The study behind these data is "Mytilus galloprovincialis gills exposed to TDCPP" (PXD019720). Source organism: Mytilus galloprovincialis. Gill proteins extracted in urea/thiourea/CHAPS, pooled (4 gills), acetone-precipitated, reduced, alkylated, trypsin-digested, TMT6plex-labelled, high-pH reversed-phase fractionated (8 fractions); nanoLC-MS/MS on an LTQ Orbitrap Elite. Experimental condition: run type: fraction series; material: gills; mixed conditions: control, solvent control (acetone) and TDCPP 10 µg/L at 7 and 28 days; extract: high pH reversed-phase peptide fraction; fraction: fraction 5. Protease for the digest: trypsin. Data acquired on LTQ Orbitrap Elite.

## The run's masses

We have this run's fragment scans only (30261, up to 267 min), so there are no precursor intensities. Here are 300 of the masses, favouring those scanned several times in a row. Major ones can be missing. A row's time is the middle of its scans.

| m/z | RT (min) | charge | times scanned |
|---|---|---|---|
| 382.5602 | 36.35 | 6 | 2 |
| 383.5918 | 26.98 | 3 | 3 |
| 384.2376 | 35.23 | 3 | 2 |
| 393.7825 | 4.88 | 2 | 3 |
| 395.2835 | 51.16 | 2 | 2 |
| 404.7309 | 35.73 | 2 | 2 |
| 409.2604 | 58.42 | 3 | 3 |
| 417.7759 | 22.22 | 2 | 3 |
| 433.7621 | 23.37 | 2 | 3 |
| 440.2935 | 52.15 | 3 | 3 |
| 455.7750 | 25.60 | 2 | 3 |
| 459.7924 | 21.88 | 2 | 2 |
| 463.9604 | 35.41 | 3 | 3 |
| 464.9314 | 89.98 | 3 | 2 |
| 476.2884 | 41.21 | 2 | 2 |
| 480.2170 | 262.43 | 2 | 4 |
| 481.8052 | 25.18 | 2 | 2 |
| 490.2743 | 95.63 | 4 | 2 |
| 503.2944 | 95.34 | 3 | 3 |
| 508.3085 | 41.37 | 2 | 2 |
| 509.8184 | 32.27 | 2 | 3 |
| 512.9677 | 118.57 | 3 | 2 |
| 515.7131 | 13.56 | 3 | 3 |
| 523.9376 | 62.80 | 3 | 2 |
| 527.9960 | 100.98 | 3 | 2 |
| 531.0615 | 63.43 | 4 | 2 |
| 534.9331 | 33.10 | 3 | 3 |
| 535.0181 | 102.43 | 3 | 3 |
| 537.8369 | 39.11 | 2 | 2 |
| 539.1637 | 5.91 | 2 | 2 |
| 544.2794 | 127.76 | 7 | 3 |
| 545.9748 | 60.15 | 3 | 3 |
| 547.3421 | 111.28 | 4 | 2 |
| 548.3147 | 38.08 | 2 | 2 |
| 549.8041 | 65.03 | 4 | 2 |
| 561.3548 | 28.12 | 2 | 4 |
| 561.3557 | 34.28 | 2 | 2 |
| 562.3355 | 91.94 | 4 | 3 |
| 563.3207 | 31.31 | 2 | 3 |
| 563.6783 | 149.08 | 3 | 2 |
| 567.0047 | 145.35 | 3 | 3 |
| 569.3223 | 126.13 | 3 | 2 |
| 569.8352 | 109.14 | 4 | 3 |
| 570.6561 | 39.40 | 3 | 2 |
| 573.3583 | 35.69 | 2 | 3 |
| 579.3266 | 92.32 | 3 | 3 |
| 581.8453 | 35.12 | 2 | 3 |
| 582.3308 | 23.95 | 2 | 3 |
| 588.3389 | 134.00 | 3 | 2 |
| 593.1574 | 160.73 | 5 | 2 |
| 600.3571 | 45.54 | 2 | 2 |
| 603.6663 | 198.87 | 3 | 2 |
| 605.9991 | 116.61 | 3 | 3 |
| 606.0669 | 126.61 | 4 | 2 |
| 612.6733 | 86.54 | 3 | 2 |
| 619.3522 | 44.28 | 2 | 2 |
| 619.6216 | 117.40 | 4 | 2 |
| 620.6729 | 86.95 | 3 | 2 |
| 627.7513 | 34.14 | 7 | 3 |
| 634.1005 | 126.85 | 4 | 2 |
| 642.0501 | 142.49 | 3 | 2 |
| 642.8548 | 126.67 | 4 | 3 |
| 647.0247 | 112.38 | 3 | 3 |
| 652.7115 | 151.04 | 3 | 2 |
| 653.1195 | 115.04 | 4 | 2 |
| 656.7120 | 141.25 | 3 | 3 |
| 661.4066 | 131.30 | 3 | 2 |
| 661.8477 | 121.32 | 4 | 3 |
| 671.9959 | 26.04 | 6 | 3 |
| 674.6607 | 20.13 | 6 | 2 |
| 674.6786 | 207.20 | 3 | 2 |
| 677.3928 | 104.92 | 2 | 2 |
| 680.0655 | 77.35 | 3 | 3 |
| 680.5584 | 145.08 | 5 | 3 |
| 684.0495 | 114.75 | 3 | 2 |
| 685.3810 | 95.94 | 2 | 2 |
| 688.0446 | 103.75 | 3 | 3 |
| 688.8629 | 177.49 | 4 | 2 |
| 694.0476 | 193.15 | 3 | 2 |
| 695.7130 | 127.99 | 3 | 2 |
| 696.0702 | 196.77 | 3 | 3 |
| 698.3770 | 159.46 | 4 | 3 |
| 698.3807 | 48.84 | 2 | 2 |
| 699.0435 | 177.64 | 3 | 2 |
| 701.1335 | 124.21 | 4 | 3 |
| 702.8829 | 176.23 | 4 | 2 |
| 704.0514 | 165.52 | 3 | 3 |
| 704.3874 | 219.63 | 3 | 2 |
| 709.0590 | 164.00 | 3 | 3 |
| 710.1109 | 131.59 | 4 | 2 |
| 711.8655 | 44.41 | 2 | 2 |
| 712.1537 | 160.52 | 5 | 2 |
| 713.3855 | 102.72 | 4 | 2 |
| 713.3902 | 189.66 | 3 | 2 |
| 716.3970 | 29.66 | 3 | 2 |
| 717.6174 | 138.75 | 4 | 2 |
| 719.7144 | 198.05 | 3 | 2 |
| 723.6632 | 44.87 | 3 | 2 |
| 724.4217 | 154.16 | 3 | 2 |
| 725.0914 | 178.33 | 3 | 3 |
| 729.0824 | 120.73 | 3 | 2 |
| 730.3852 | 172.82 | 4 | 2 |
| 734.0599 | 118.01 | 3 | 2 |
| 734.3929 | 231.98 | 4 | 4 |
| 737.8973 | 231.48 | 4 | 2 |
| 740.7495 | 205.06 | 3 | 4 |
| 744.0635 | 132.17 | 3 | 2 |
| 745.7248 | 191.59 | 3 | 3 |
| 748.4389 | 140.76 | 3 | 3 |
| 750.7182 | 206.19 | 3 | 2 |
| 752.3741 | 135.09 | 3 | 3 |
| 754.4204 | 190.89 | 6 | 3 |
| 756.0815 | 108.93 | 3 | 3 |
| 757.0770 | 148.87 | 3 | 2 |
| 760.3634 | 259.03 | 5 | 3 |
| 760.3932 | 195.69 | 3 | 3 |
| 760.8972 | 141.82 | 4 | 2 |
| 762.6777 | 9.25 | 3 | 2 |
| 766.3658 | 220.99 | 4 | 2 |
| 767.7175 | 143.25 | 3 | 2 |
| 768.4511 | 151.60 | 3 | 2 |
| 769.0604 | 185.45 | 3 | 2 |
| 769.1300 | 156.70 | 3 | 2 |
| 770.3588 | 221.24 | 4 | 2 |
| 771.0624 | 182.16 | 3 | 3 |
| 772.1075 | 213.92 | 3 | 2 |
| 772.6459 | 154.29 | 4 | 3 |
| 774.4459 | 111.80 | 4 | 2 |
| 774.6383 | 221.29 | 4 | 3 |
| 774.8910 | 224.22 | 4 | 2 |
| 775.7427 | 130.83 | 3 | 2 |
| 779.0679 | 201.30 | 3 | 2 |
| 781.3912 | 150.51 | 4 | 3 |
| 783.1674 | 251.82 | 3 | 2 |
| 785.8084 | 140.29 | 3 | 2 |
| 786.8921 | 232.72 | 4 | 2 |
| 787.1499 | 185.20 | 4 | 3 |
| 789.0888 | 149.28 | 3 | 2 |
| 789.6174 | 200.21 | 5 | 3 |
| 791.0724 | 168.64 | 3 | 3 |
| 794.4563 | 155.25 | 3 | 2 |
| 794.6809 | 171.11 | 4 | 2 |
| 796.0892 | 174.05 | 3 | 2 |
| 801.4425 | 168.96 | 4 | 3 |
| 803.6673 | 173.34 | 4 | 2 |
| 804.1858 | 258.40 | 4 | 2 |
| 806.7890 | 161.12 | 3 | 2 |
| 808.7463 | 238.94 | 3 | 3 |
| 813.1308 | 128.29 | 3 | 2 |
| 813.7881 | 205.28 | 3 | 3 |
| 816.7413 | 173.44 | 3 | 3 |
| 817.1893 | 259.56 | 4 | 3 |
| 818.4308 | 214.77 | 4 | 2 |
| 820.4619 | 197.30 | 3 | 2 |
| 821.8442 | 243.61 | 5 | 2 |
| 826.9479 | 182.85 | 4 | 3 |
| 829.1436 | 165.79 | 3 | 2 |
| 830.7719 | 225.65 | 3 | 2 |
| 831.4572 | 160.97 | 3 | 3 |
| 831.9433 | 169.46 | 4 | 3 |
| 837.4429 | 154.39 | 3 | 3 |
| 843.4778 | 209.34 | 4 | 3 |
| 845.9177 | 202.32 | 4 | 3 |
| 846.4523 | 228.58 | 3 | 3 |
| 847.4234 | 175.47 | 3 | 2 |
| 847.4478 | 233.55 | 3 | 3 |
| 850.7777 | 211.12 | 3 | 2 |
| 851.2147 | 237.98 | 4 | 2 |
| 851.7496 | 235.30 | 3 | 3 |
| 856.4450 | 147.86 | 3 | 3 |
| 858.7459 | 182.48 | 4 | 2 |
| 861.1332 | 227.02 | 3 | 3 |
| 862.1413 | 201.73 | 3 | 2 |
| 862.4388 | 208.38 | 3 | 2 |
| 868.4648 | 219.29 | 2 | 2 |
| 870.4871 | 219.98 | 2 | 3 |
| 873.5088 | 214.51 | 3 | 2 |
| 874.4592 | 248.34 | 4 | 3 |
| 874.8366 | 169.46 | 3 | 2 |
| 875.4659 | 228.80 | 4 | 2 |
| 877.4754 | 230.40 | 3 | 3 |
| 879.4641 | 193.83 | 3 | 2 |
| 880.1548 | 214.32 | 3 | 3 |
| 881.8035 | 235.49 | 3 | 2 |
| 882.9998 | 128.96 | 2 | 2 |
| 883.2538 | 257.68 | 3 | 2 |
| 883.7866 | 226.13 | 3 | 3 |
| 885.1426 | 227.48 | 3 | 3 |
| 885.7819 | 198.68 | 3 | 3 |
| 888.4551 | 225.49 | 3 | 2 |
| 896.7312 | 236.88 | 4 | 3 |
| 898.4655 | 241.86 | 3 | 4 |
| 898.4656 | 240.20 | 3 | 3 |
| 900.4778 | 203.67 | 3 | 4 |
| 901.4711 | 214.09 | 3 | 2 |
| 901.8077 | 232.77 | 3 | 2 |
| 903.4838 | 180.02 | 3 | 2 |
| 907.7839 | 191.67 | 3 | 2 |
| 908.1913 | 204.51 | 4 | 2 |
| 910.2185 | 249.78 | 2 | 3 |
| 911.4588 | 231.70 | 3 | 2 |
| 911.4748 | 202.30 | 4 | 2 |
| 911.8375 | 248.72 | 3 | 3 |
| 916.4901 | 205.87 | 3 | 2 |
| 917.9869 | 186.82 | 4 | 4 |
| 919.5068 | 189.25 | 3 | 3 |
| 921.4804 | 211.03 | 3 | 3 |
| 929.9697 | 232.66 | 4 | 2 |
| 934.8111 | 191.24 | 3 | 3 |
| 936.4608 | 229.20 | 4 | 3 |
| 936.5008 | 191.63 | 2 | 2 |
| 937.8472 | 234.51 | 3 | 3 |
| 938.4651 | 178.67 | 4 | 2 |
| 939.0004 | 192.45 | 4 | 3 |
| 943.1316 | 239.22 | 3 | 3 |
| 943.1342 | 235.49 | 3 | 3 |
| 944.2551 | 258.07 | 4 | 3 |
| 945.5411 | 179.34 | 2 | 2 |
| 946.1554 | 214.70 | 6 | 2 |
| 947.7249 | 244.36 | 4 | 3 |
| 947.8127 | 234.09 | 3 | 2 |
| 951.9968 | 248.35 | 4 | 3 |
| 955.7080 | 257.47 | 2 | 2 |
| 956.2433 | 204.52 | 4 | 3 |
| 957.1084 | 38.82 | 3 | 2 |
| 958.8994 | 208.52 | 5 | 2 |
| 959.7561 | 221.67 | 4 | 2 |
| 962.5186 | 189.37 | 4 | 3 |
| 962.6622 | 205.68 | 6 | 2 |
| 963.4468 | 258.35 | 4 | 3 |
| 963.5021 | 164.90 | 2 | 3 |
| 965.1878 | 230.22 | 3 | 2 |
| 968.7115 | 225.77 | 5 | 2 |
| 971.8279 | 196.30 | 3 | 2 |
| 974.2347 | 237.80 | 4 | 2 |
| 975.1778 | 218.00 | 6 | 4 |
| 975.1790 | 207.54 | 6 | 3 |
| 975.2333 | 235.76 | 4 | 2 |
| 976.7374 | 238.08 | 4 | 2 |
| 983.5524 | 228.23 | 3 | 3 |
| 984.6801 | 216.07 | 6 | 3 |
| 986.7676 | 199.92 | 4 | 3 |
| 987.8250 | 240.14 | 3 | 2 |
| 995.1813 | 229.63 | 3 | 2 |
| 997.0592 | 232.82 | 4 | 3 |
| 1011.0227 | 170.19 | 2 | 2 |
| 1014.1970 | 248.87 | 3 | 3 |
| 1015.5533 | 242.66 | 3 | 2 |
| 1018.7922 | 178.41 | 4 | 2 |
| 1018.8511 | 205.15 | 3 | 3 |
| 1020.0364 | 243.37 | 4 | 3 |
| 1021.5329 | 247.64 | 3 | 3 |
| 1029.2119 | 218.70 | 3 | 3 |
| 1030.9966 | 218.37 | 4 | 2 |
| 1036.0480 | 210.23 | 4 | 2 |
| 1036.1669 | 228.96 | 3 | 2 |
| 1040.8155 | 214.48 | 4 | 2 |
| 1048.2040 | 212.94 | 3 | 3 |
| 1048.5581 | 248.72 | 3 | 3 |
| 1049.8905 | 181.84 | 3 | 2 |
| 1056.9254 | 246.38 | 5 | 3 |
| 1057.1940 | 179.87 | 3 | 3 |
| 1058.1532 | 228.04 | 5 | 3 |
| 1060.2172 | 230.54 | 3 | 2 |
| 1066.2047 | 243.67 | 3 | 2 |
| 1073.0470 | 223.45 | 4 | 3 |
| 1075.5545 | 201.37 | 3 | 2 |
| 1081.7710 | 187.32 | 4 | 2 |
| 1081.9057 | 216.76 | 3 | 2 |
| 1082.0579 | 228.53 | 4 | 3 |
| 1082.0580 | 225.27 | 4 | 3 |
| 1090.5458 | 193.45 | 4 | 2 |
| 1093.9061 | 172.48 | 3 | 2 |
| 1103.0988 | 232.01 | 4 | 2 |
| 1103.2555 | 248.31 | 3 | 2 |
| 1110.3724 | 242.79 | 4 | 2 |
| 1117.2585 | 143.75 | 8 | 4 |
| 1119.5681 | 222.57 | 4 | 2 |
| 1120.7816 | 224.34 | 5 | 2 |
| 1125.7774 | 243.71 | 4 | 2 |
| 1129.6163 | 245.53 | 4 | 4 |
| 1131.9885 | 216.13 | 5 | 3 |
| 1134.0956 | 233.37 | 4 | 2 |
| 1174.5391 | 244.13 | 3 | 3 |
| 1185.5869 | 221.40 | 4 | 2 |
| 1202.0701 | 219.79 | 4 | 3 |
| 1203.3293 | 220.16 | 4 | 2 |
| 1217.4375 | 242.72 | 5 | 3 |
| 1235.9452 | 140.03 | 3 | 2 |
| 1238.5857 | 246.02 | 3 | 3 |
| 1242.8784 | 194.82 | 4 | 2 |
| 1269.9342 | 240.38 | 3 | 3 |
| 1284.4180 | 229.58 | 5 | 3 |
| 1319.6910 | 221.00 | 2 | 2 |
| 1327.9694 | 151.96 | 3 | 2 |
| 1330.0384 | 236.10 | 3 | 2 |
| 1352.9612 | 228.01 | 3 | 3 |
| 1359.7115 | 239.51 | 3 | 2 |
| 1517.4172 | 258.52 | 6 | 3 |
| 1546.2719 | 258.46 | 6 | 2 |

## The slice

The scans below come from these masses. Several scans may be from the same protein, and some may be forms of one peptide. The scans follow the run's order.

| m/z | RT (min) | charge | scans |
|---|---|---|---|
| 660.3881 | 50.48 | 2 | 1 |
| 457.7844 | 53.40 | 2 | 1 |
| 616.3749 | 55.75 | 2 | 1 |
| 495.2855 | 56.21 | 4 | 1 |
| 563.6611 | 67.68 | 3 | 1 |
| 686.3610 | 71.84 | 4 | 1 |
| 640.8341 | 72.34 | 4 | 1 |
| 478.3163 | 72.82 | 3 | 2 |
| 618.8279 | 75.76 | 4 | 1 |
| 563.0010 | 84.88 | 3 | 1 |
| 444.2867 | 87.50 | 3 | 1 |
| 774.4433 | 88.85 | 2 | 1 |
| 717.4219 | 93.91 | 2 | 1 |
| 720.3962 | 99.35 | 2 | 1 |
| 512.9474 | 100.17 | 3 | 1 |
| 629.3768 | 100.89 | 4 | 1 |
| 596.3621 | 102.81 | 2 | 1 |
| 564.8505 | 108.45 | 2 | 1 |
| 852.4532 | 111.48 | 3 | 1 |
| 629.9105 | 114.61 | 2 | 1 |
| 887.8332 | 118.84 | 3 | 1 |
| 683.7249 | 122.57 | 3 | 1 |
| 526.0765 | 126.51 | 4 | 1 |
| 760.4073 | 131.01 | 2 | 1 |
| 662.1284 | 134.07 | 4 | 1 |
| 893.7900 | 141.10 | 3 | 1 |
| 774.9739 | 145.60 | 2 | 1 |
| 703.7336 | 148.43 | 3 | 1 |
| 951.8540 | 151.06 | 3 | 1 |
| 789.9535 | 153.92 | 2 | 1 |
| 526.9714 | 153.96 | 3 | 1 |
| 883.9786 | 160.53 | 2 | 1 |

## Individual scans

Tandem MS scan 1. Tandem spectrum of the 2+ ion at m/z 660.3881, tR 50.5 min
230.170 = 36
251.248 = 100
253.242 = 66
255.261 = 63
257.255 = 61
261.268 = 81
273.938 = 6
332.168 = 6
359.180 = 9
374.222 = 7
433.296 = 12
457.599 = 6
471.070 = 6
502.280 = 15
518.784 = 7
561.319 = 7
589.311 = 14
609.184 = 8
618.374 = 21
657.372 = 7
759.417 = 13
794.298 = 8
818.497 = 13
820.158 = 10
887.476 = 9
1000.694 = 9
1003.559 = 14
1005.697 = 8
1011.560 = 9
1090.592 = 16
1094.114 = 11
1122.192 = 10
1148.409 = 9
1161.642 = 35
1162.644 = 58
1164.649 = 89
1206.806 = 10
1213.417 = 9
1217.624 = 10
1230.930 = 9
Peak assignments:
mz,ion
433.296,y2 +GK(tmt)
618.374,y4 +GQ
818.497,y6 +SL
1003.559,y8 +GQ
374.222,b2 +(tmt)-SG
502.280,b3 +Q
589.311,b4 +S
759.417,b6 +LG
887.476,b7 +Q
561.319,a4
230.170,cleaved tag
Proposed sequence: (tmt)-SGQSLGQGK(tmt) 0.90
From: LTD domain-containing protein (MGAL_10B025541, A0A8B6BUK4)

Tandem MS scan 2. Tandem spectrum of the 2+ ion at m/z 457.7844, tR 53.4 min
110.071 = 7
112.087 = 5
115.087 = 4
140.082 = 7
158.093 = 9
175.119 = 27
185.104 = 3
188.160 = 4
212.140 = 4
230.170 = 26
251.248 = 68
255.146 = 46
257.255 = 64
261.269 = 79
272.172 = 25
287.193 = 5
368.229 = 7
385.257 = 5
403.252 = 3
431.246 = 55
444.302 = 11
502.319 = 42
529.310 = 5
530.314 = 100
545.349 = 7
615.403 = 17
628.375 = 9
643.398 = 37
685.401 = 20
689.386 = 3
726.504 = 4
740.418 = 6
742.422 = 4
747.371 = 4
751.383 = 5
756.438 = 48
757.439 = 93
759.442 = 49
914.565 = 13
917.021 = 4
Peak assignments:
mz,ion
175.119,y1 +R
272.172,y2 +P
385.257,y3 +I
628.375,y6 +GSV
287.193,b1 +(tmt)-G
431.246,b3 +GS
530.314,b4 +V
643.398,b5 +I
158.093,y1-NH3
255.146,y2-NH3
368.229,y3-NH3
403.252,a3
502.319,a4
615.403,a5
914.565,parent
112.087,imm. R-NH3
230.170,cleaved tag
Proposed sequence: (tmt)-GGSVIPR 0.95
From: Neutral alpha-glucosidase AB (MGAL_10B088361, A0A8B6E2Z9)

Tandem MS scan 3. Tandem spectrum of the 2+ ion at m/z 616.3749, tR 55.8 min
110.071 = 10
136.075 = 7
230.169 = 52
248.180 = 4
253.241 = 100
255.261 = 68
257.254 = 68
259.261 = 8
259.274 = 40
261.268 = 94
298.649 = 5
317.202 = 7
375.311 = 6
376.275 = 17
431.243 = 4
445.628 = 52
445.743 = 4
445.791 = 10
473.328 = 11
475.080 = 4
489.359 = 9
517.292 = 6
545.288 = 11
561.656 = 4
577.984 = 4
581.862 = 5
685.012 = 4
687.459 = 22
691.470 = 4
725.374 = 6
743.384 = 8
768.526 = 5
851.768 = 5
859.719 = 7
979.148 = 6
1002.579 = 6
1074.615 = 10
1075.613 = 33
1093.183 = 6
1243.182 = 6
Peak assignments:
mz,ion
376.275,y1 +K(tmt)
489.359,y2 +I
687.459,y4 +PT
317.202,b1 +(tmt)-S
431.243,b2 +N
545.288,b3 +N
743.384,b5 +PT
725.374,b5-H2O
517.292,a3
230.169,cleaved tag
Proposed sequence: (tmt)-SNNPTIK(tmt) 0.70
From: Ectoine hydroxylase (MGAL_10B050214, A0A8B6EA29), if the peptide is right

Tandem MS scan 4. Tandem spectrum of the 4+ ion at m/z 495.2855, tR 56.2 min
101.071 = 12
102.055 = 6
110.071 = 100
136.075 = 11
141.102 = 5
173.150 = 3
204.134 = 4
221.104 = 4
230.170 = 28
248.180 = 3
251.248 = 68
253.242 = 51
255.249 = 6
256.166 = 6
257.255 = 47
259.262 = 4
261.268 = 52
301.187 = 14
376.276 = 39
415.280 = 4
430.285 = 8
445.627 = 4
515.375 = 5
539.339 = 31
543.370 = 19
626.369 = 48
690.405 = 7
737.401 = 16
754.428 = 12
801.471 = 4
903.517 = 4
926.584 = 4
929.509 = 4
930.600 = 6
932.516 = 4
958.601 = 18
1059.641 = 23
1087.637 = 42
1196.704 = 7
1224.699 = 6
Peak assignments:
mz,ion
376.276,y1 +K(tmt)
539.339,y2 +Y
626.369,y3 +S
754.428,y4 +Q
415.280,b3++ +(tmt)-K(tmt)LE
958.601,b4 +E
1087.637,b5 +E
1224.699,b6 +H
737.401,y4-NH3
930.600,a4
1059.641,a5
1196.704,a6
101.071,imm. Q
102.055,imm. E
110.071,imm. H
136.075,imm. Y
230.170,cleaved tag
Proposed sequence: (tmt)-K(tmt)LEEEHQSYK(tmt) 0.99
From: Rootletin (MGAL_10B030738, A0A8B6DTX0)

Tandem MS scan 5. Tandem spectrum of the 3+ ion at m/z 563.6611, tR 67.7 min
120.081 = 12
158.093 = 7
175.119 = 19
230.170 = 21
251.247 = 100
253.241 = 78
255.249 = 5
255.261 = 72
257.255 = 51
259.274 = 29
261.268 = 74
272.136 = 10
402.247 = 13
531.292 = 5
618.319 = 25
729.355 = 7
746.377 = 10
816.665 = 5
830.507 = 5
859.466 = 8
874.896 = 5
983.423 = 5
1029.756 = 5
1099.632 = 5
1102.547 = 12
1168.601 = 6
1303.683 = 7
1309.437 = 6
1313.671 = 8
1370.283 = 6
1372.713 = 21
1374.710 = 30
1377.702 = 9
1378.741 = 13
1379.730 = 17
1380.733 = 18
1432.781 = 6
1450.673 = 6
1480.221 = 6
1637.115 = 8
Peak assignments:
mz,ion
175.119,y1 +R
402.247,y3 +IN
531.292,y4 +E
618.319,y5 +S
746.377,y6 +Q
859.466,y7 +L
1102.547,y9 +EN
830.507,b3 +(tmt)-K(tmt)EN
158.093,y1-NH3
272.136,y2-NH3
729.355,y6-NH3
230.170,cleaved tag
Proposed sequence: (tmt)-K(tmt)ENLQSEINR 0.99
From: Rootletin (MGAL_10B030738, A0A8B6DTX0)

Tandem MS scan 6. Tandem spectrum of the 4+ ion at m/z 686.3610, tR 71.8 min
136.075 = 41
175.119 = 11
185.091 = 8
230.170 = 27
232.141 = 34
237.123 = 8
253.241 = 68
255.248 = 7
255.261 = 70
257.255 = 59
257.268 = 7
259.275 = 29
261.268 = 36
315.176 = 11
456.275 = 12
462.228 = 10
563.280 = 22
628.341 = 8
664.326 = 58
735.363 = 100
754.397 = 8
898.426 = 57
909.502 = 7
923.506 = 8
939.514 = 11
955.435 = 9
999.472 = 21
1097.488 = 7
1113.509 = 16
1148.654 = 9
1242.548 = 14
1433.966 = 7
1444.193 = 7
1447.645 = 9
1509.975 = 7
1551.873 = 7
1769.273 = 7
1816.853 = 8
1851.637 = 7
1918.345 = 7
Peak assignments:
mz,ion
175.119,y1 +R
232.141,y2 +G
462.228,y4 +TE
563.280,y5 +T
664.326,y6 +T
735.363,y7 +A
898.426,y8 +Y
999.472,y9 +T
1113.509,y10 +N
1242.548,y11 +E
939.514,b7
456.275,b2-NH3
754.397,b5-NH3
185.091,internal SP
136.075,imm. Y
230.170,cleaved tag
Proposed sequence: (tmt)-SRPNSPAK(tmt)GFENTYATTTEGR 0.99
From: Rootletin (MGAL_10B030738, A0A8B6DTX0)

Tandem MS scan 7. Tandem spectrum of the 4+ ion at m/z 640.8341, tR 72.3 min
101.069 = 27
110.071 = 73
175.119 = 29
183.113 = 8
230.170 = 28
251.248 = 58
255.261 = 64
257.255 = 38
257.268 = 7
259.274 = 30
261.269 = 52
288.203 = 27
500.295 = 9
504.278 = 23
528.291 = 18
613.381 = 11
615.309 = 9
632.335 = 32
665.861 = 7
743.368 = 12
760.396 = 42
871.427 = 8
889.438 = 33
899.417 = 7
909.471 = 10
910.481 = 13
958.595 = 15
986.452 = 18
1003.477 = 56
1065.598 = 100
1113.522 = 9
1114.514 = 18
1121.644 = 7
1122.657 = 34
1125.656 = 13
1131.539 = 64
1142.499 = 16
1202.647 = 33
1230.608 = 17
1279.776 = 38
Peak assignments:
mz,ion
175.119,y1 +R
288.203,y2 +L
504.278,y4 +SE
632.335,y5 +Q
760.396,y6 +Q
889.438,y7 +E
1003.477,y8 +N
1131.539,y9 +Q
1230.608,y10 +V
1065.598,b5
1202.647,b6 +H
665.861,b7++ +Q
615.309,y5-NH3
743.368,y6-NH3
871.427,y7-H2O
986.452,y8-NH3
1113.522,y9-H2O
1114.514,y9-NH3
101.069,imm. Q
110.071,imm. H
230.170,cleaved tag
Proposed sequence: (tmt)-K(tmt)SEFDHQVQNEQQSELR 0.99
From: LTD domain-containing protein (MGAL_10B025541, A0A8B6BUK4)

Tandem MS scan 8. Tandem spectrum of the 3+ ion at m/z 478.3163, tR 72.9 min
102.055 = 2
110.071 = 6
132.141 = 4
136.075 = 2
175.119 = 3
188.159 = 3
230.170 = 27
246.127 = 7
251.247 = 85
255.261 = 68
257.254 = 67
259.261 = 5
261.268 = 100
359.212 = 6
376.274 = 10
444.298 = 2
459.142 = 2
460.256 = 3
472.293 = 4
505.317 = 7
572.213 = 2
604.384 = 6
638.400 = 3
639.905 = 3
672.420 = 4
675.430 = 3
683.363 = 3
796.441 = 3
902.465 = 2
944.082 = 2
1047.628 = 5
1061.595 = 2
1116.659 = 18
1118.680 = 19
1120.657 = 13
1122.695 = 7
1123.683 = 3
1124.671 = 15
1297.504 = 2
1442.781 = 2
Peak assignments: nothing assigned
Proposed sequence: not identified

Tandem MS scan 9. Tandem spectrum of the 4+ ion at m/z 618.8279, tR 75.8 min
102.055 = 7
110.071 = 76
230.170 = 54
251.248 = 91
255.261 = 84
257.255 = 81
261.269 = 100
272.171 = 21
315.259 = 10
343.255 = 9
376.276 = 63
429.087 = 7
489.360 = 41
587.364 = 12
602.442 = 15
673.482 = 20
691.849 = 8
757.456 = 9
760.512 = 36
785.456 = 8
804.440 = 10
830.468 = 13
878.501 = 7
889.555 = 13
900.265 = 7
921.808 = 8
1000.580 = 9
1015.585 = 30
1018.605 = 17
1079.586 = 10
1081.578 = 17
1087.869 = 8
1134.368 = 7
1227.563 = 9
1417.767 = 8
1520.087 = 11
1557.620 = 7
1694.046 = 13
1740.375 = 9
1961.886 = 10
Peak assignments:
mz,ion
376.276,y1 +K(tmt)
489.360,y2 +I
602.442,y3 +L
673.482,y4 +A
760.512,y5 +S
889.555,y6 +E
343.255,b1 +(tmt)-L
315.259,a1
102.055,imm. E
110.071,imm. H
230.170,cleaved tag
Proposed sequence: (tmt)-LRQEAENNM(ox)DHESALIK(tmt) 0.90
From: Rootletin (MGAL_10B030738, A0A8B6DTX0)

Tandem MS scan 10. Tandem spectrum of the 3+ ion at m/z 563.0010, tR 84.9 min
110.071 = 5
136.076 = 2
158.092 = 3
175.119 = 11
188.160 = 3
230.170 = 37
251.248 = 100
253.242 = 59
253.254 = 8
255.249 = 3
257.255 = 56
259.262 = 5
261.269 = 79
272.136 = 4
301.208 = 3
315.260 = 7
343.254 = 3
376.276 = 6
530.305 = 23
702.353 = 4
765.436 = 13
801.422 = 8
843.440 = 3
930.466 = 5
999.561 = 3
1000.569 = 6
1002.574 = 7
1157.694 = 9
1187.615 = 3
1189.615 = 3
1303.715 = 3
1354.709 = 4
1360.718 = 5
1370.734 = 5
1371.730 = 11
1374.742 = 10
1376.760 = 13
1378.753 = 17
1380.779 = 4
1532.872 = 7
Peak assignments:
mz,ion
175.119,y1 +R
530.305,y4 +LQN
702.353,y6 +GD
801.422,y7 +V
930.466,y8 +E
343.254,b1 +(tmt)-L
1157.694,b7
158.092,y1-NH3
272.136,y2-NH3
315.260,a1
230.170,cleaved tag
Proposed sequence: (tmt)-LGK(tmt)EVGDLQNR 0.90
From: Rootletin (MGAL_10B030738, A0A8B6DTX0)

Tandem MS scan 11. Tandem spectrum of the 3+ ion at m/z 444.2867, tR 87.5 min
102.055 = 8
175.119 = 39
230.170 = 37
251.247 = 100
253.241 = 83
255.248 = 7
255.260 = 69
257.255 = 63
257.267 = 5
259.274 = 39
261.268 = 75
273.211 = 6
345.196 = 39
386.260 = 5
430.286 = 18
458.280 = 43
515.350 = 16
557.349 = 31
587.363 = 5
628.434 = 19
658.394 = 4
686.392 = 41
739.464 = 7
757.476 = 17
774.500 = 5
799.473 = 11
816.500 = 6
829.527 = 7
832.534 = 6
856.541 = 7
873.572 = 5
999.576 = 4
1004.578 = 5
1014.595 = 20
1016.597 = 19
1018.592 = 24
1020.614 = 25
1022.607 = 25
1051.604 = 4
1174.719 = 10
Peak assignments:
mz,ion
175.119,y1 +R
774.500,y4 +ELK(tmt)
873.572,y5 +V
345.196,b1 +(tmt)-D
458.280,b2 +I
557.349,b3 +V
686.392,b4 +E
799.473,b5 +L
515.350,y2-NH3
628.434,y3-NH3
757.476,y4-NH3
856.541,y5-NH3
430.286,a2
658.394,a4
102.055,imm. E
230.170,cleaved tag
Proposed sequence: (tmt)-DIVELK(tmt)R 0.95
From: Rootletin (MGAL_10B030738, A0A8B6DTX0)

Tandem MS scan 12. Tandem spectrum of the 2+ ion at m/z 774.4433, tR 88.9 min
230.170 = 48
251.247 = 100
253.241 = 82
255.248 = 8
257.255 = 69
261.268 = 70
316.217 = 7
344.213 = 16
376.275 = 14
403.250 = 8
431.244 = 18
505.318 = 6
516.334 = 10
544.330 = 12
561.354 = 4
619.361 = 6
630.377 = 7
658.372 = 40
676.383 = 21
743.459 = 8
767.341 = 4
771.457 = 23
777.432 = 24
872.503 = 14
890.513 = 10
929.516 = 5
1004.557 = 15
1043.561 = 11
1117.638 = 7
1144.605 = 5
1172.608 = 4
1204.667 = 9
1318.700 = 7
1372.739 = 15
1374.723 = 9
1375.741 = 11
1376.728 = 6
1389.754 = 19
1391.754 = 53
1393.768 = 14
Peak assignments:
mz,ion
376.275,y1 +K(tmt)
505.318,y2 +E
619.361,y3 +N
676.383,y4 +G
777.432,y5 +T
890.513,y6 +L
1004.557,y7 +N
1117.638,y8 +L
1204.667,y9 +S
344.213,b1 +(tmt)-N
431.244,b2 +S
544.330,b3 +L
658.372,b4 +N
771.457,b5 +L
872.503,b6 +T
929.516,b7 +G
1043.561,b8 +N
1172.608,b9 +E
316.217,a1
403.250,a2
516.334,a3
630.377,a4
743.459,a5
230.170,cleaved tag
Proposed sequence: (tmt)-NSLNLTGNEK(tmt) 0.99
From: Rootletin (MGAL_10B030738, A0A8B6DTX0)

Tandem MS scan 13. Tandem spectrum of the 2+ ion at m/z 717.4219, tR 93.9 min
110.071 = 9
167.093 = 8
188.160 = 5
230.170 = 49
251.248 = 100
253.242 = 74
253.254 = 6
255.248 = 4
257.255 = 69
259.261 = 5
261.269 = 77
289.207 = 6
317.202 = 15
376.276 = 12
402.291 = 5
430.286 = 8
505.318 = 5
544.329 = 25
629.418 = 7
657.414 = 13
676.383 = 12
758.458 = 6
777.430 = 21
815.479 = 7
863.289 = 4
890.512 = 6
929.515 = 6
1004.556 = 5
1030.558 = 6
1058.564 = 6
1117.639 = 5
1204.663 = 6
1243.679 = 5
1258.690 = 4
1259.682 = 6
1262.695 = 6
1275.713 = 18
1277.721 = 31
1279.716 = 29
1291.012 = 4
Against scan 12, this peptide measures about 114.04 Da lighter. Recurring here: that scan's y1, y2, y4, y5, y6, y7 and y8. Moved by the same mass: scan 12's b2 to 317.202 (b1 here), b3 to 430.286 (b2 here), b4 to 544.329 (b3 here), b5 to 657.414 (b4 here), b6 to 758.458 (b5 here).
Peak assignments:
mz,ion
376.276,y1 +K(tmt)
505.318,y2 +E
676.383,y4 +GN
777.430,y5 +T
890.512,y6 +L
1004.556,y7 +N
1117.639,y8 +L
317.202,b1 +(tmt)-S
430.286,b2 +L
544.329,b3 +N
657.414,b4 +L
758.458,b5 +T
815.479,b6 +G
929.515,b7 +N
1058.564,b8 +E
289.207,a1
402.291,a2
629.418,a4
230.170,cleaved tag
Proposed sequence: (tmt)-SLNLTGNEK(tmt) 0.99
From: Rootletin (MGAL_10B030738, A0A8B6DTX0)

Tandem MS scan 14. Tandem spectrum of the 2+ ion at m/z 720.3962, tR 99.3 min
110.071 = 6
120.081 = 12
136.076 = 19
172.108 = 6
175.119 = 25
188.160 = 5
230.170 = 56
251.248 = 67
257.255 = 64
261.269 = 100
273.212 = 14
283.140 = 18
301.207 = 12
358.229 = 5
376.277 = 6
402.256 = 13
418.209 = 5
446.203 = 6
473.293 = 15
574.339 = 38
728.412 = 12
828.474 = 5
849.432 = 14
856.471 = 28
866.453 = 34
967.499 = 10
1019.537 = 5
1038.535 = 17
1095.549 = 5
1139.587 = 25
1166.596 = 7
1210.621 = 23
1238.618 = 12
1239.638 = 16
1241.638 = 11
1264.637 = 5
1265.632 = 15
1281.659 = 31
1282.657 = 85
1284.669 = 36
Peak assignments:
mz,ion
175.119,y1 +R
866.453,y7
967.499,y8 +T
1038.535,y9 +A
1139.587,y10 +T
301.207,b1 +(tmt)-A
402.256,b2 +T
473.293,b3 +A
574.339,b4 +T
728.412,b6 +PG
856.471,b7 +Q
1019.537,b8 +Y
1166.596,b9 +F
849.432,y7-NH3
273.212,a1
828.474,a7
283.140,internal PGQ
446.203,internal PGQY
120.081,imm. F
136.076,imm. Y
230.170,cleaved tag
Proposed sequence: (tmt)-ATATPGQYFVR 0.99
From: Nuclear pore complex protein Nup153 (MGAL_10B040306, A0A8B6EHC8)

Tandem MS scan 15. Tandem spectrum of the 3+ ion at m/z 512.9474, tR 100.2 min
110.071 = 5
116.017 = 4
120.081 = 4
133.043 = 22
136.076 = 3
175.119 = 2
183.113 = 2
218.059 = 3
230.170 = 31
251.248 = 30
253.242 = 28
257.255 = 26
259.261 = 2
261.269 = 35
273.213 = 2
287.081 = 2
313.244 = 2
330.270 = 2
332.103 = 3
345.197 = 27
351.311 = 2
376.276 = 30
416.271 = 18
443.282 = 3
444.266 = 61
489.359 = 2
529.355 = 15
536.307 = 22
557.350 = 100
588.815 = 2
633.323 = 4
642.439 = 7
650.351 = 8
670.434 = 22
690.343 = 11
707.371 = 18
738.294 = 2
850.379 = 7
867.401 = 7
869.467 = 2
Peak assignments:
mz,ion
376.276,y1 +K(tmt)
536.307,y2 +C(cam)
650.351,y3 +N
707.371,y4 +G
867.401,y5 +C(cam)
345.197,b1 +(tmt)-D
444.266,b2 +V
557.350,b3 +L
670.434,b4 +I
633.323,y3-NH3
690.343,y4-NH3
850.379,y5-NH3
416.271,a2
529.355,a3
642.439,a4
218.059,internal C(cam)G
332.103,internal C(cam)GN
133.043,imm. C(cam)
230.170,cleaved tag
Proposed sequence: (tmt)-DVLIC(cam)GNC(cam)K(tmt) 0.99
From: RRM domain-containing protein (MGAL_10B048552, A0A8B6E7S3)

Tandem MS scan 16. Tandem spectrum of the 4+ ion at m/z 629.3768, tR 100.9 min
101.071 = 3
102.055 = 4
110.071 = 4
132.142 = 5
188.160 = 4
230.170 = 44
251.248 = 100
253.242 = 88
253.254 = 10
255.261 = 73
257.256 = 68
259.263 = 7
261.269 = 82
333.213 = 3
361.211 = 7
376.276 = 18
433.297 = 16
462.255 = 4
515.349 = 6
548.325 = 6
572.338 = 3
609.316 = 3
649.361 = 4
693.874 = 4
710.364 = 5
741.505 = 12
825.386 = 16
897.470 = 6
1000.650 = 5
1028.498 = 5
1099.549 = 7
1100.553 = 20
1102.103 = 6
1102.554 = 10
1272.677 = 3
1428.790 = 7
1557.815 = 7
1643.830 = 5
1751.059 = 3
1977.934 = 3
Peak assignments:
mz,ion
376.276,y1 +K(tmt)
572.338,b6++
693.874,b8++ +EN
515.349,y2-NH3
741.505,y4-NH3
101.071,imm. Q
102.055,imm. E
230.170,cleaved tag
Proposed sequence: (tmt)-K(tmt)EQLEGENQELIIRK(tmt) 0.60
From: Rootletin (MGAL_10B030738, A0A8B6DTX0), if the peptide is right

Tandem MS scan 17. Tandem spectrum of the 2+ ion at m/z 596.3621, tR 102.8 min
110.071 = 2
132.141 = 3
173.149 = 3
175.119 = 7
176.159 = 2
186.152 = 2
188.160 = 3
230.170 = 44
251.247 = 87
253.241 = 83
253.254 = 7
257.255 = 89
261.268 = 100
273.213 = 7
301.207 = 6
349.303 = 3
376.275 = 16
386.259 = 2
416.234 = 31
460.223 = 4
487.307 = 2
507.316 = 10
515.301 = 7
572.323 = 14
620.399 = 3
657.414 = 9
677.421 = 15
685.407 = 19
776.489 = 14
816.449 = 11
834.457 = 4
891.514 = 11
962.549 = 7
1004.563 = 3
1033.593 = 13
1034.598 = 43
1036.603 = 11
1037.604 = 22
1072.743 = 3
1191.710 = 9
Peak assignments:
mz,ion
376.275,y1 +K(tmt)
507.316,y2 +M
620.399,y3 +L
677.421,y4 +G
776.489,y5 +V
891.514,y6 +D
301.207,b1 +(tmt)-A
416.234,b2 +D
515.301,b3 +V
572.323,b4 +G
685.407,b5 +L
816.449,b6 +M
273.213,a1
487.307,a3
657.414,a5
1191.710,parent
230.170,cleaved tag
Proposed sequence: (tmt)-ADVGLMK(tmt) 0.95
From: Extended synaptotagmin-2 (MGAL_10B067209, A0A8B6FLN2)

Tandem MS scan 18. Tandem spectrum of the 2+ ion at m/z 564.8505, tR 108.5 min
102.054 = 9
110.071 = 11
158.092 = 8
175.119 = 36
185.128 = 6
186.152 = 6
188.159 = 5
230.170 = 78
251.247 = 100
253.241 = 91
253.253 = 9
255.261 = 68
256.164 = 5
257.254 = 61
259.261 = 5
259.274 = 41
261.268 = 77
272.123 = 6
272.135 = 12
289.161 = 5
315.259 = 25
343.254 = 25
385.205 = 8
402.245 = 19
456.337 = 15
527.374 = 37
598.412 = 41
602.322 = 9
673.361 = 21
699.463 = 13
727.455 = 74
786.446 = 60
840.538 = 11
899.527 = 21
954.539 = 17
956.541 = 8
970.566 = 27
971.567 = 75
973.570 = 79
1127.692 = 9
Peak assignments:
mz,ion
175.119,y1 +R
289.161,y2 +N
402.245,y3 +L
602.322,y5 +AE
673.361,y6 +A
786.446,y7 +L
343.254,b1 +(tmt)-I
456.337,b2 +L
527.374,b3 +A
598.412,b4 +A
727.455,b5 +E
840.538,b6 +L
158.092,y1-NH3
272.135,y2-NH3
315.259,a1
699.463,a5
256.164,internal LAA
272.123,internal AAE
385.205,internal LAAE
102.054,imm. E
230.170,cleaved tag
Proposed sequence: (tmt)-ILAAELNR 0.99
From: Rootletin (MGAL_10B030738, A0A8B6DTX0)

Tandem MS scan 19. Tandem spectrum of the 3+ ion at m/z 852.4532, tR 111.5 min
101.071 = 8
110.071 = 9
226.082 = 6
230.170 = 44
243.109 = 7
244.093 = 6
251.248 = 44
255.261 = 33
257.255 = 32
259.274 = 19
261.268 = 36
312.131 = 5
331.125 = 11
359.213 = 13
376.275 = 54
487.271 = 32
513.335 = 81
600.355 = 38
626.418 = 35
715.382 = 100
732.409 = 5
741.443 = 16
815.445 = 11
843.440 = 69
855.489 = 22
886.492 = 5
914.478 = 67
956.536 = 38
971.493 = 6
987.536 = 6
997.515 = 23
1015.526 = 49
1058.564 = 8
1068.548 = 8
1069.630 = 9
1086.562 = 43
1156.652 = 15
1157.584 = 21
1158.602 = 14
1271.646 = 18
Peak assignments:
mz,ion
376.275,y1 +K(tmt)
513.335,y2 +H
626.418,y3 +I
741.443,y4 +D
855.489,y5 +N
956.536,y6 +T
1156.652,y8 +SL
359.213,b1 +(tmt)-E
487.271,b2 +Q
600.355,b3 +L
715.382,b4 +D
843.440,b5 +Q
914.478,b6 +A
1015.526,b7 +T
1086.562,b8 +A
1271.646,b10 +AN
997.515,b7-H2O
1068.548,b8-H2O
815.445,a5
987.536,a7
1058.564,a8
243.109,internal NQ
244.093,internal DQ
331.125,internal TND
101.071,imm. Q
110.071,imm. H
230.170,cleaved tag
Proposed sequence: (tmt)-EQLDQATAANQSLTNDIHK(tmt) 0.99
From: Rootletin (MGAL_10B030738, A0A8B6DTX0)

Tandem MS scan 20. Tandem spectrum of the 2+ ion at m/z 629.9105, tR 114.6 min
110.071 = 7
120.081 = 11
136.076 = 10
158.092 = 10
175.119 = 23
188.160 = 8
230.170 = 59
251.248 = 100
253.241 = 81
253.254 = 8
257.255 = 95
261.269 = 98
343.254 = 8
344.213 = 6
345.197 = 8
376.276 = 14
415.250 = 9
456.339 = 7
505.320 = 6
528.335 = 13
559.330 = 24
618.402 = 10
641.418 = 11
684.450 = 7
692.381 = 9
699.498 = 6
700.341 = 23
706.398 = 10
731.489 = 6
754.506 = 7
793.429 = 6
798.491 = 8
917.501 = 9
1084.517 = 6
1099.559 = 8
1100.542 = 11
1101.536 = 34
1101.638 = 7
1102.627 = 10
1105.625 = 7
Peak assignments:
mz,ion
376.276,y1 +K(tmt)
505.320,y2 +E
618.402,y3 +L
731.489,y4 +I
344.213,b1 +(tmt)-N
415.250,b2 +A
528.335,b3 +L
641.418,b4 +I
754.506,b5 +L
230.170,cleaved tag
Proposed sequence: (tmt)-NALILEK(tmt) 0.90
From: Extended synaptotagmin-2 (MGAL_10B067209, A0A8B6FLN2)
Likely also present: (tmt)-TIDFSQYR [z=2] - y1 175.119, b3 559.330, y5 700.341, b4 706.398, b5 793.429

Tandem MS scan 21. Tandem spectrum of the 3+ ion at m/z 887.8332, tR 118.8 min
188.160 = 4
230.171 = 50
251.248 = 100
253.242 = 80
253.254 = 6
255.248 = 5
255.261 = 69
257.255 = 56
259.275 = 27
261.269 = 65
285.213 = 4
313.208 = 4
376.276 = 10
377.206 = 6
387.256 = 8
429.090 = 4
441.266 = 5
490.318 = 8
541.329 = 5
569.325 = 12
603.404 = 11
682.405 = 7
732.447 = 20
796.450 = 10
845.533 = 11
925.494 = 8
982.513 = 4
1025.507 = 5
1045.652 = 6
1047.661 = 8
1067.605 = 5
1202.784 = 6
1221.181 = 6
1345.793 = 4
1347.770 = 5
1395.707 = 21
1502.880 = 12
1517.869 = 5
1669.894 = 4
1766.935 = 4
Peak assignments:
mz,ion
376.276,y1 +K(tmt)
490.318,y2 +N
603.404,y3 +L
732.447,y4 +E
845.533,y5 +I
1202.784,y6 +K(tmt)
1502.880,y9 +GQD
377.206,b1 +(tmt)-M(ox)
441.266,b2-CH4SO
569.325,b3-CH4SO
682.405,b4-CH4SO
796.450,b5-CH4SO
925.494,b6-CH4SO
982.513,b7-CH4SO
1395.707,b11-CH4SO
230.171,cleaved tag
Proposed sequence: (tmt)-M(ox)QQLNEGLGQDK(tmt)IELNK(tmt) 0.90
From: Rootletin (MGAL_10B030738, A0A8B6DTX0)

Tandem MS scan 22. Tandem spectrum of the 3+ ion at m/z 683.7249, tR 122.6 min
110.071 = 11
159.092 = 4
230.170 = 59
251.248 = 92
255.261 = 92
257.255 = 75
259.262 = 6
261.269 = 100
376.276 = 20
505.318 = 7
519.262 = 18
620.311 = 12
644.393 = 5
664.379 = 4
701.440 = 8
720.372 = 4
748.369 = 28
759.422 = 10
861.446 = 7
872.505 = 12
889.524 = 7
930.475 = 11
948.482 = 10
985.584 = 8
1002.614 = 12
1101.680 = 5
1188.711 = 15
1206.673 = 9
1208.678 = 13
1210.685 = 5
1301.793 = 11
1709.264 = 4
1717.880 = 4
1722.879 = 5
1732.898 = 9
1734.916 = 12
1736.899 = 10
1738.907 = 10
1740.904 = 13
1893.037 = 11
Peak assignments:
mz,ion
376.276,y1 +K(tmt)
505.318,y2 +E
889.524,y5 +LDR
1002.614,y6 +L
1101.680,y7 +V
1188.711,y8 +S
1301.793,y9 +L
519.262,b3 +(tmt)-SSD
620.311,b4 +T
748.369,b5 +Q
861.446,b6 +L
948.482,b7 +S
644.393,y3-NH3
759.422,y4-NH3
872.505,y5-NH3
985.584,y6-NH3
930.475,b7-H2O
720.372,a5
230.170,cleaved tag
Proposed sequence: (tmt)-SSDTQLSVLLDREK(tmt) 0.99
From: Rootletin (MGAL_10B030738, A0A8B6DTX0)

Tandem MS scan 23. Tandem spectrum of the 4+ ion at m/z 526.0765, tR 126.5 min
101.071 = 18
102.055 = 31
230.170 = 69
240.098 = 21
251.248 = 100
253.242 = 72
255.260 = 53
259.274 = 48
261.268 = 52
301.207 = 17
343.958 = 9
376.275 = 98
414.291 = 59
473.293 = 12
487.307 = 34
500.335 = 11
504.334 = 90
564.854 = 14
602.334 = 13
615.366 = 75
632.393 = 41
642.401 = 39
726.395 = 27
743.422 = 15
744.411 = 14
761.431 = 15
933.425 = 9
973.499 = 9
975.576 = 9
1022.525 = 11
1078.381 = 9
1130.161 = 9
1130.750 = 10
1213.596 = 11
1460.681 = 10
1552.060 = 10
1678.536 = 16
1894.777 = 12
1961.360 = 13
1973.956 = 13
Peak assignments:
mz,ion
376.275,y1 +K(tmt)
504.334,y2 +Q
632.393,y3 +Q
761.431,y4 +E
301.207,b1 +(tmt)-A
414.291,b2 +L
642.401,b4 +LD
500.335,b5++ +K(tmt)
564.854,b6++ +E
615.366,y3-NH3
743.422,y4-H2O
744.411,y4-NH3
473.293,internal DK(tmt)
487.307,internal K(tmt)E
602.334,internal DK(tmt)E
101.071,imm. Q
102.055,imm. E
230.170,cleaved tag
Proposed sequence: (tmt)-ALLDK(tmt)EVLEQQK(tmt) 0.99
From: Rootletin (MGAL_10B030738, A0A8B6DTX0)

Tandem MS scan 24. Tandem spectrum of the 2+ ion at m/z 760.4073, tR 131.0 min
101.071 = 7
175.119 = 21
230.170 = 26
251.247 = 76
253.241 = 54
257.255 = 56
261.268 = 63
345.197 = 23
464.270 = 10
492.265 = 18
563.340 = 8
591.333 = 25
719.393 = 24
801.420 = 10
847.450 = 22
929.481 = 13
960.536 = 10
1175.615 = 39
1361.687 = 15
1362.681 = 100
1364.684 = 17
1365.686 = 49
Peak assignments:
mz,ion
175.119,y1 +R
801.420,y7
929.481,y8 +Q
1175.615,y10 +FV
345.197,b1 +(tmt)-D
492.265,b2 +F
591.333,b3 +V
719.393,b4 +Q
847.450,b5 +Q
960.536,b6 +L
464.270,a2
563.340,a3
101.071,imm. Q
230.170,cleaved tag
Proposed sequence: (tmt)-DFVQQLANAER 0.99
From: Rootletin (MGAL_10B030738, A0A8B6DTX0)

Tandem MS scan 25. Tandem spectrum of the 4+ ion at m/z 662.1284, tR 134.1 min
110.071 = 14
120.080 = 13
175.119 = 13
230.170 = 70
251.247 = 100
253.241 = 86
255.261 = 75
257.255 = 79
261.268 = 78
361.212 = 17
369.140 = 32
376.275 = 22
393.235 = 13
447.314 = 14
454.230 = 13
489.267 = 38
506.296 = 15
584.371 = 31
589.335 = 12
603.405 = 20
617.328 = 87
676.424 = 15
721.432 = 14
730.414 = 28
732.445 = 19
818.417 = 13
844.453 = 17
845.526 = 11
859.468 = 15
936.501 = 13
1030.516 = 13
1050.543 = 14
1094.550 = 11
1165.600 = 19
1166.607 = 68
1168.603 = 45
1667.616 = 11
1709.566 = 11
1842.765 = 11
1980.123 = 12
Against scan 21, the neutral mass is about 15.99 Da lighter. Shared peaks include scan 21's y1, y3, y4 and y5. Moved by the same mass: that scan's b1 to 361.212.
Peak assignments:
mz,ion
376.275,y1 +K(tmt)
603.405,y3 +LN
732.445,y4 +E
845.526,y5 +I
361.212,b1 +(tmt)-M
489.267,b2 +Q
617.328,b3 +Q
730.414,b4 +L
844.453,b5 +N
1030.516,b7 +EG
589.335,a3
230.170,cleaved tag
Proposed sequence: (tmt)-MQQLNEGLGQDK(tmt)IELNK(tmt) 0.99
From: Rootletin (MGAL_10B030738, A0A8B6DTX0)

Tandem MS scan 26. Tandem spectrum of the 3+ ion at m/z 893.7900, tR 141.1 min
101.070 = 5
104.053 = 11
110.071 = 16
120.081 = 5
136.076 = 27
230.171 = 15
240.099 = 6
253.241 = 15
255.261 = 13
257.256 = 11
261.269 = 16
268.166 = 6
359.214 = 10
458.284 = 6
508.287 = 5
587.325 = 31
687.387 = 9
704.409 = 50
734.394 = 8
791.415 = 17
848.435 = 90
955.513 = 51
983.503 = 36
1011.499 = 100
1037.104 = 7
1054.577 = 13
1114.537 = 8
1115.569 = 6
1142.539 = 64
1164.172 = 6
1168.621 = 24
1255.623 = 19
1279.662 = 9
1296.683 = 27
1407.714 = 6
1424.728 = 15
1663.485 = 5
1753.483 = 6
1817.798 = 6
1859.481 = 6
Peak assignments:
mz,ion
508.287,y4
704.409,y6 +PV
955.513,y9 +GGH
1054.577,y10 +V
1168.621,y11 +N
1296.683,y12 +Q
1424.728,y13 +Q
359.214,b1 +(tmt)-E
458.284,b2 +V
587.325,b3 +E
734.394,b4 +F
791.415,b5 +G
848.435,b6 +G
1011.499,b7 +Y
1142.539,b8 +M
1255.623,b9 +I
687.387,y6-NH3
1279.662,y12-NH3
1407.714,y13-NH3
983.503,a7
1114.537,a8
268.166,internal PVA
101.070,imm. Q
104.053,imm. M
110.071,imm. H
120.081,imm. F
136.076,imm. Y
230.171,cleaved tag
Proposed sequence: (tmt)-EVEFGGYMIQQNVGGHPVAVYR 0.99
From: LTD domain-containing protein (MGAL_10B025541, A0A8B6BUK4)

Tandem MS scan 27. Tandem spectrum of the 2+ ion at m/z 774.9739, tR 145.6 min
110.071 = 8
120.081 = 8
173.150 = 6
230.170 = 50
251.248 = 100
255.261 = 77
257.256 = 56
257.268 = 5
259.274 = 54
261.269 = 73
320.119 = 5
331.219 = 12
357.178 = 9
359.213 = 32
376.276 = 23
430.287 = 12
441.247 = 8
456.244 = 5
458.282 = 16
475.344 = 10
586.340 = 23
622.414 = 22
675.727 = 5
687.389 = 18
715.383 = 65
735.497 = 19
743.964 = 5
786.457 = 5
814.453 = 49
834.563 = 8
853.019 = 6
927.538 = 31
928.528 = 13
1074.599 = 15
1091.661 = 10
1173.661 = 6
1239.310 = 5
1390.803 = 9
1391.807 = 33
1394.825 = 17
Peak assignments:
mz,ion
376.276,y1 +K(tmt)
475.344,y2 +V
622.414,y3 +F
735.497,y4 +L
834.563,y5 +V
1091.661,y7 +QE
359.213,b1 +(tmt)-E
458.282,b2 +V
586.340,b3 +Q
715.383,b4 +E
814.453,b5 +V
927.538,b6 +L
1074.599,b7 +F
1173.661,b8 +V
331.219,a1
430.287,a2
687.389,a4
786.457,a5
357.178,internal VQE
456.244,internal VQEV
120.081,imm. F
230.170,cleaved tag
Proposed sequence: (tmt)-EVQEVLFVK(tmt) 0.99
From: LTD domain-containing protein (MGAL_10B025541, A0A8B6BUK4)

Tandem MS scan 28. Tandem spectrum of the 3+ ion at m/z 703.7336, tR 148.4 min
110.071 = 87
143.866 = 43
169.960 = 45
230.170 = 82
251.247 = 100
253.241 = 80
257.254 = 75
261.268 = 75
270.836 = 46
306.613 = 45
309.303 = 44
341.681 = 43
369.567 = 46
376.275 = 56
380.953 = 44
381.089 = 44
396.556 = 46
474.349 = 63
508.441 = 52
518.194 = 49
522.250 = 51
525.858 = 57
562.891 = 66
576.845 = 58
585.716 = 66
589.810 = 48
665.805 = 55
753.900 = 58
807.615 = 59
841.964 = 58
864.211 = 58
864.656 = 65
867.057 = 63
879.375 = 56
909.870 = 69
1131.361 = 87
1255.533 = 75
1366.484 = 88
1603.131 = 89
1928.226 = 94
Peak assignments: nothing assigned
Proposed sequence: no confident match

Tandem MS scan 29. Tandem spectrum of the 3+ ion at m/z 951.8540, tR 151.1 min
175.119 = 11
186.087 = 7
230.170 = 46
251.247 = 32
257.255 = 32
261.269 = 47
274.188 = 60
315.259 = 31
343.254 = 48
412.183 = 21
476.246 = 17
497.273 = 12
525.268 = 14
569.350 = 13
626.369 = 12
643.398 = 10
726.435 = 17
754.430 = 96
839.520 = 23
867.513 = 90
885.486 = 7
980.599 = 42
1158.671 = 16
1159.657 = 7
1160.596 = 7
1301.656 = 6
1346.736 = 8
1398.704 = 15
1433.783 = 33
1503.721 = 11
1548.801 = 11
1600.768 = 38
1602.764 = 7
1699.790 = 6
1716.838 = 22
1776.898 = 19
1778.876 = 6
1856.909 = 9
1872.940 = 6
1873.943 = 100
Peak assignments:
mz,ion
175.119,y1 +R
274.188,y2 +V
476.246,y4 +SD
1158.671,y8
1433.783,y11 +SST
1548.801,y12 +D
1776.898,y14 +PM
1873.943,y15 +P
343.254,b1 +(tmt)-L
569.350,b3 +PE
626.369,b4 +G
754.430,b5 +Q
867.513,b6 +L
980.599,b7 +I
315.259,a1
726.435,a5
839.520,a6
186.087,internal GQ
412.183,internal PEGQ
525.268,internal PEGQL
885.486,internal PIK(tmt)DSD
230.170,cleaved tag
Proposed sequence: (tmt)-LPEGQLIPPMDSSTPIK(tmt)DSDVR 0.99
From: Extended synaptotagmin-2 (MGAL_10B067209, A0A8B6FLN2)

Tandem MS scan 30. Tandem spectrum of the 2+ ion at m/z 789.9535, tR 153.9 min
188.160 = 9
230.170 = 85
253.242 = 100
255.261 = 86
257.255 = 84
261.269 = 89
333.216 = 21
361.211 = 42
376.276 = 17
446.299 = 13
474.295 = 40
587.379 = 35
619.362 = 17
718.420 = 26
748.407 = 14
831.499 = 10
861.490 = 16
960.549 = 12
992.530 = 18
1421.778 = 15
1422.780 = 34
Peak assignments:
mz,ion
376.276,y1 +K(tmt)
619.362,y3 +NE
748.407,y4 +E
861.490,y5 +L
992.530,y6 +M
361.211,b1 +(tmt)-M
474.295,b2 +I
587.379,b3 +I
718.420,b4 +M
831.499,b5 +L
960.549,b6 +E
333.216,a1
446.299,a2
230.170,cleaved tag
Proposed sequence: (tmt)-MIIMLENEK(tmt) 0.99
From: Rootletin (MGAL_10B030738, A0A8B6DTX0)

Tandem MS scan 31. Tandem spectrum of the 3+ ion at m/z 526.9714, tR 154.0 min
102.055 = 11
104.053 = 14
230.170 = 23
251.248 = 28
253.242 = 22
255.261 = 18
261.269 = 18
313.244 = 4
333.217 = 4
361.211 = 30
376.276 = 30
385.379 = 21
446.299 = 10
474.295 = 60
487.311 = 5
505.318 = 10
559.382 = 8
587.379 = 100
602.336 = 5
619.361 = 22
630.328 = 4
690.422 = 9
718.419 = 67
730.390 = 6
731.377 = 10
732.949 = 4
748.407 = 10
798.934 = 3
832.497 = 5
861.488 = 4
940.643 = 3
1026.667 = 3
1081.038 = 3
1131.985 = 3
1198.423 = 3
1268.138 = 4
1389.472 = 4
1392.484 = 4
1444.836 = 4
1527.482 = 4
Same neutral mass as scan 30, at another charge and at about the same time. Shared peaks include scan 30's b1, b2, b3, b4, y1, y3, y4 and y5.
Peak assignments:
mz,ion
376.276,y1 +K(tmt)
505.318,y2 +E
619.361,y3 +N
748.407,y4 +E
861.488,y5 +L
361.211,b1 +(tmt)-M
474.295,b2 +I
587.379,b3 +I
718.419,b4 +M
487.311,y2-H2O
602.336,y3-NH3
730.390,y4-H2O
731.377,y4-NH3
333.217,a1
446.299,a2
559.382,a3
690.422,a4
102.055,imm. E
104.053,imm. M
230.170,cleaved tag
Proposed sequence: (tmt)-MIIMLENEK(tmt) 0.99
From: Rootletin (MGAL_10B030738, A0A8B6DTX0)

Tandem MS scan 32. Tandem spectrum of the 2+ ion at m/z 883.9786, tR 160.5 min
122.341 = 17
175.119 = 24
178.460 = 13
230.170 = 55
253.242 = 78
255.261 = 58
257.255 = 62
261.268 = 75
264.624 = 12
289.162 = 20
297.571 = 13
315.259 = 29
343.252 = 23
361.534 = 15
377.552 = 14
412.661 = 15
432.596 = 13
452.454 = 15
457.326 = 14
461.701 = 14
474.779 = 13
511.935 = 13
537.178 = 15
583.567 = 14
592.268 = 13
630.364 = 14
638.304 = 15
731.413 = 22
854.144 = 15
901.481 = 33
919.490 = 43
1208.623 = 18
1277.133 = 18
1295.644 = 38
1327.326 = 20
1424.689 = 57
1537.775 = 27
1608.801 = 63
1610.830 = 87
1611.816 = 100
Peak assignments:
mz,ion
175.119,y1 +R
289.162,y2 +N
1208.623,y11
1295.644,y12 +S
1424.689,y13 +E
343.252,b1 +(tmt)-L
630.364,b4 +ESA
731.413,b5 +T
919.490,b7 +ST
901.481,b7-H2O
315.259,a1
230.170,cleaved tag
Proposed sequence: (tmt)-LESATSTIFGLENR 0.99
From: LTD domain-containing protein (MGAL_10B025541, A0A8B6BUK4)

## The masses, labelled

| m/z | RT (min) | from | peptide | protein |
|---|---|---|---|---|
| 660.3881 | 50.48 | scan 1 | (tmt)-SGQSLGQGK(tmt) | LTD domain-containing protein (A0A8B6BUK4) |
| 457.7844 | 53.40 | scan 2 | (tmt)-GGSVIPR | Neutral alpha-glucosidase AB (A0A8B6E2Z9) |
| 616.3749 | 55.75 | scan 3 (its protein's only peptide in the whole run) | (tmt)-SNNPTIK(tmt) (uncertain) | Ectoine hydroxylase (A0A8B6EA29), if the peptide is right (rests on one peptide) |
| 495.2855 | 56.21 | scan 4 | (tmt)-K(tmt)LEEEHQSYK(tmt) | Rootletin (A0A8B6DTX0) |
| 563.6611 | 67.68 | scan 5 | (tmt)-K(tmt)ENLQSEINR | Rootletin (A0A8B6DTX0) |
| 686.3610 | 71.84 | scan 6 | (tmt)-SRPNSPAK(tmt)GFENTYATTTEGR | Rootletin (A0A8B6DTX0) |
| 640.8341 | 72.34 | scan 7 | (tmt)-K(tmt)SEFDHQVQNEQQSELR | LTD domain-containing protein (A0A8B6BUK4) |
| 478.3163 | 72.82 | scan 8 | not assigned | - |
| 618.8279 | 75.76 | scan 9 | (tmt)-LRQEAENNM(ox)DHESALIK(tmt) | Rootletin (A0A8B6DTX0) |
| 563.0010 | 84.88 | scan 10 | (tmt)-LGK(tmt)EVGDLQNR | Rootletin (A0A8B6DTX0) |
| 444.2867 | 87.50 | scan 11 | (tmt)-DIVELK(tmt)R | Rootletin (A0A8B6DTX0) |
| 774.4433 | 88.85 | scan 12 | (tmt)-NSLNLTGNEK(tmt) | Rootletin (A0A8B6DTX0) |
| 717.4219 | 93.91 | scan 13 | (tmt)-SLNLTGNEK(tmt) | Rootletin (A0A8B6DTX0) |
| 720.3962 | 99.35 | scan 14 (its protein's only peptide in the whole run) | (tmt)-ATATPGQYFVR | Nuclear pore complex protein Nup153 (A0A8B6EHC8) (rests on one peptide) |
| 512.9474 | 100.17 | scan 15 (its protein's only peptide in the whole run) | (tmt)-DVLIC(cam)GNC(cam)K(tmt) | RRM domain-containing protein (A0A8B6E7S3) (rests on one peptide) |
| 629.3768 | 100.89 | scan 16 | (tmt)-K(tmt)EQLEGENQELIIRK(tmt) (uncertain) | Rootletin (A0A8B6DTX0), if the peptide is right |
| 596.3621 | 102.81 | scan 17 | (tmt)-ADVGLMK(tmt) | Extended synaptotagmin-2 (A0A8B6FLN2) |
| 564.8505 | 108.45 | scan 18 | (tmt)-ILAAELNR | Rootletin (A0A8B6DTX0) |
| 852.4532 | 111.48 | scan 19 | (tmt)-EQLDQATAANQSLTNDIHK(tmt) | Rootletin (A0A8B6DTX0) |
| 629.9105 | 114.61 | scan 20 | (tmt)-NALILEK(tmt) | Extended synaptotagmin-2 (A0A8B6FLN2) |
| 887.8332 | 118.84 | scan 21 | (tmt)-M(ox)QQLNEGLGQDK(tmt)IELNK(tmt) | Rootletin (A0A8B6DTX0) |
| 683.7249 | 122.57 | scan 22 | (tmt)-SSDTQLSVLLDREK(tmt) | Rootletin (A0A8B6DTX0) |
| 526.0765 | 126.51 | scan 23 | (tmt)-ALLDK(tmt)EVLEQQK(tmt) | Rootletin (A0A8B6DTX0) |
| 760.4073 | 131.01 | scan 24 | (tmt)-DFVQQLANAER | Rootletin (A0A8B6DTX0) |
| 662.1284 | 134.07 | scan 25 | (tmt)-MQQLNEGLGQDK(tmt)IELNK(tmt) | Rootletin (A0A8B6DTX0) |
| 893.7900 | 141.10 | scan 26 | (tmt)-EVEFGGYMIQQNVGGHPVAVYR | LTD domain-containing protein (A0A8B6BUK4) |
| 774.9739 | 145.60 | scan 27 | (tmt)-EVQEVLFVK(tmt) | LTD domain-containing protein (A0A8B6BUK4) |
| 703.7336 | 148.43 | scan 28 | not assigned | - |
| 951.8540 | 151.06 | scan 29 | (tmt)-LPEGQLIPPMDSSTPIK(tmt)DSDVR | Extended synaptotagmin-2 (A0A8B6FLN2) |
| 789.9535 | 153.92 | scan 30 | (tmt)-MIIMLENEK(tmt) | Rootletin (A0A8B6DTX0) |
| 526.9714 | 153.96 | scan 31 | (tmt)-MIIMLENEK(tmt) | Rootletin (A0A8B6DTX0) |
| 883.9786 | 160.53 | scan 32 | (tmt)-LESATSTIFGLENR | LTD domain-containing protein (A0A8B6BUK4) |

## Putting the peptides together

- Scans 1, 7, 26, 27 and 32: 5 peptides of LTD domain-containing protein (MGAL_10B025541, A0A8B6BUK4). These scans cover residues 407-423, 426-439, 556-564, 746-754 and 823-844 of its 1108 residues.
- Scans 4, 5, 6, 9, 10, 11, 12, 13, 18, 19, 21, 22, 23, 24, 25, 30 and 31: 15 peptides of Rootletin (MGAL_10B030738, A0A8B6DTX0). These scans cover residues 110-117, 171-180, 243-259, 279-297, 386-399, 635-644, 731-742, 780-805, 980-989, 1236-1242, 1338-1348, 1506-1526 and 1573-1583 of its 1630 residues. Scan 16 may belong here too.
- Scans 17, 20 and 29: 3 peptides of Extended synaptotagmin-2 (MGAL_10B067209, A0A8B6FLN2). These scans cover residues 200-206, 310-316 and 529-550 of its 706 residues.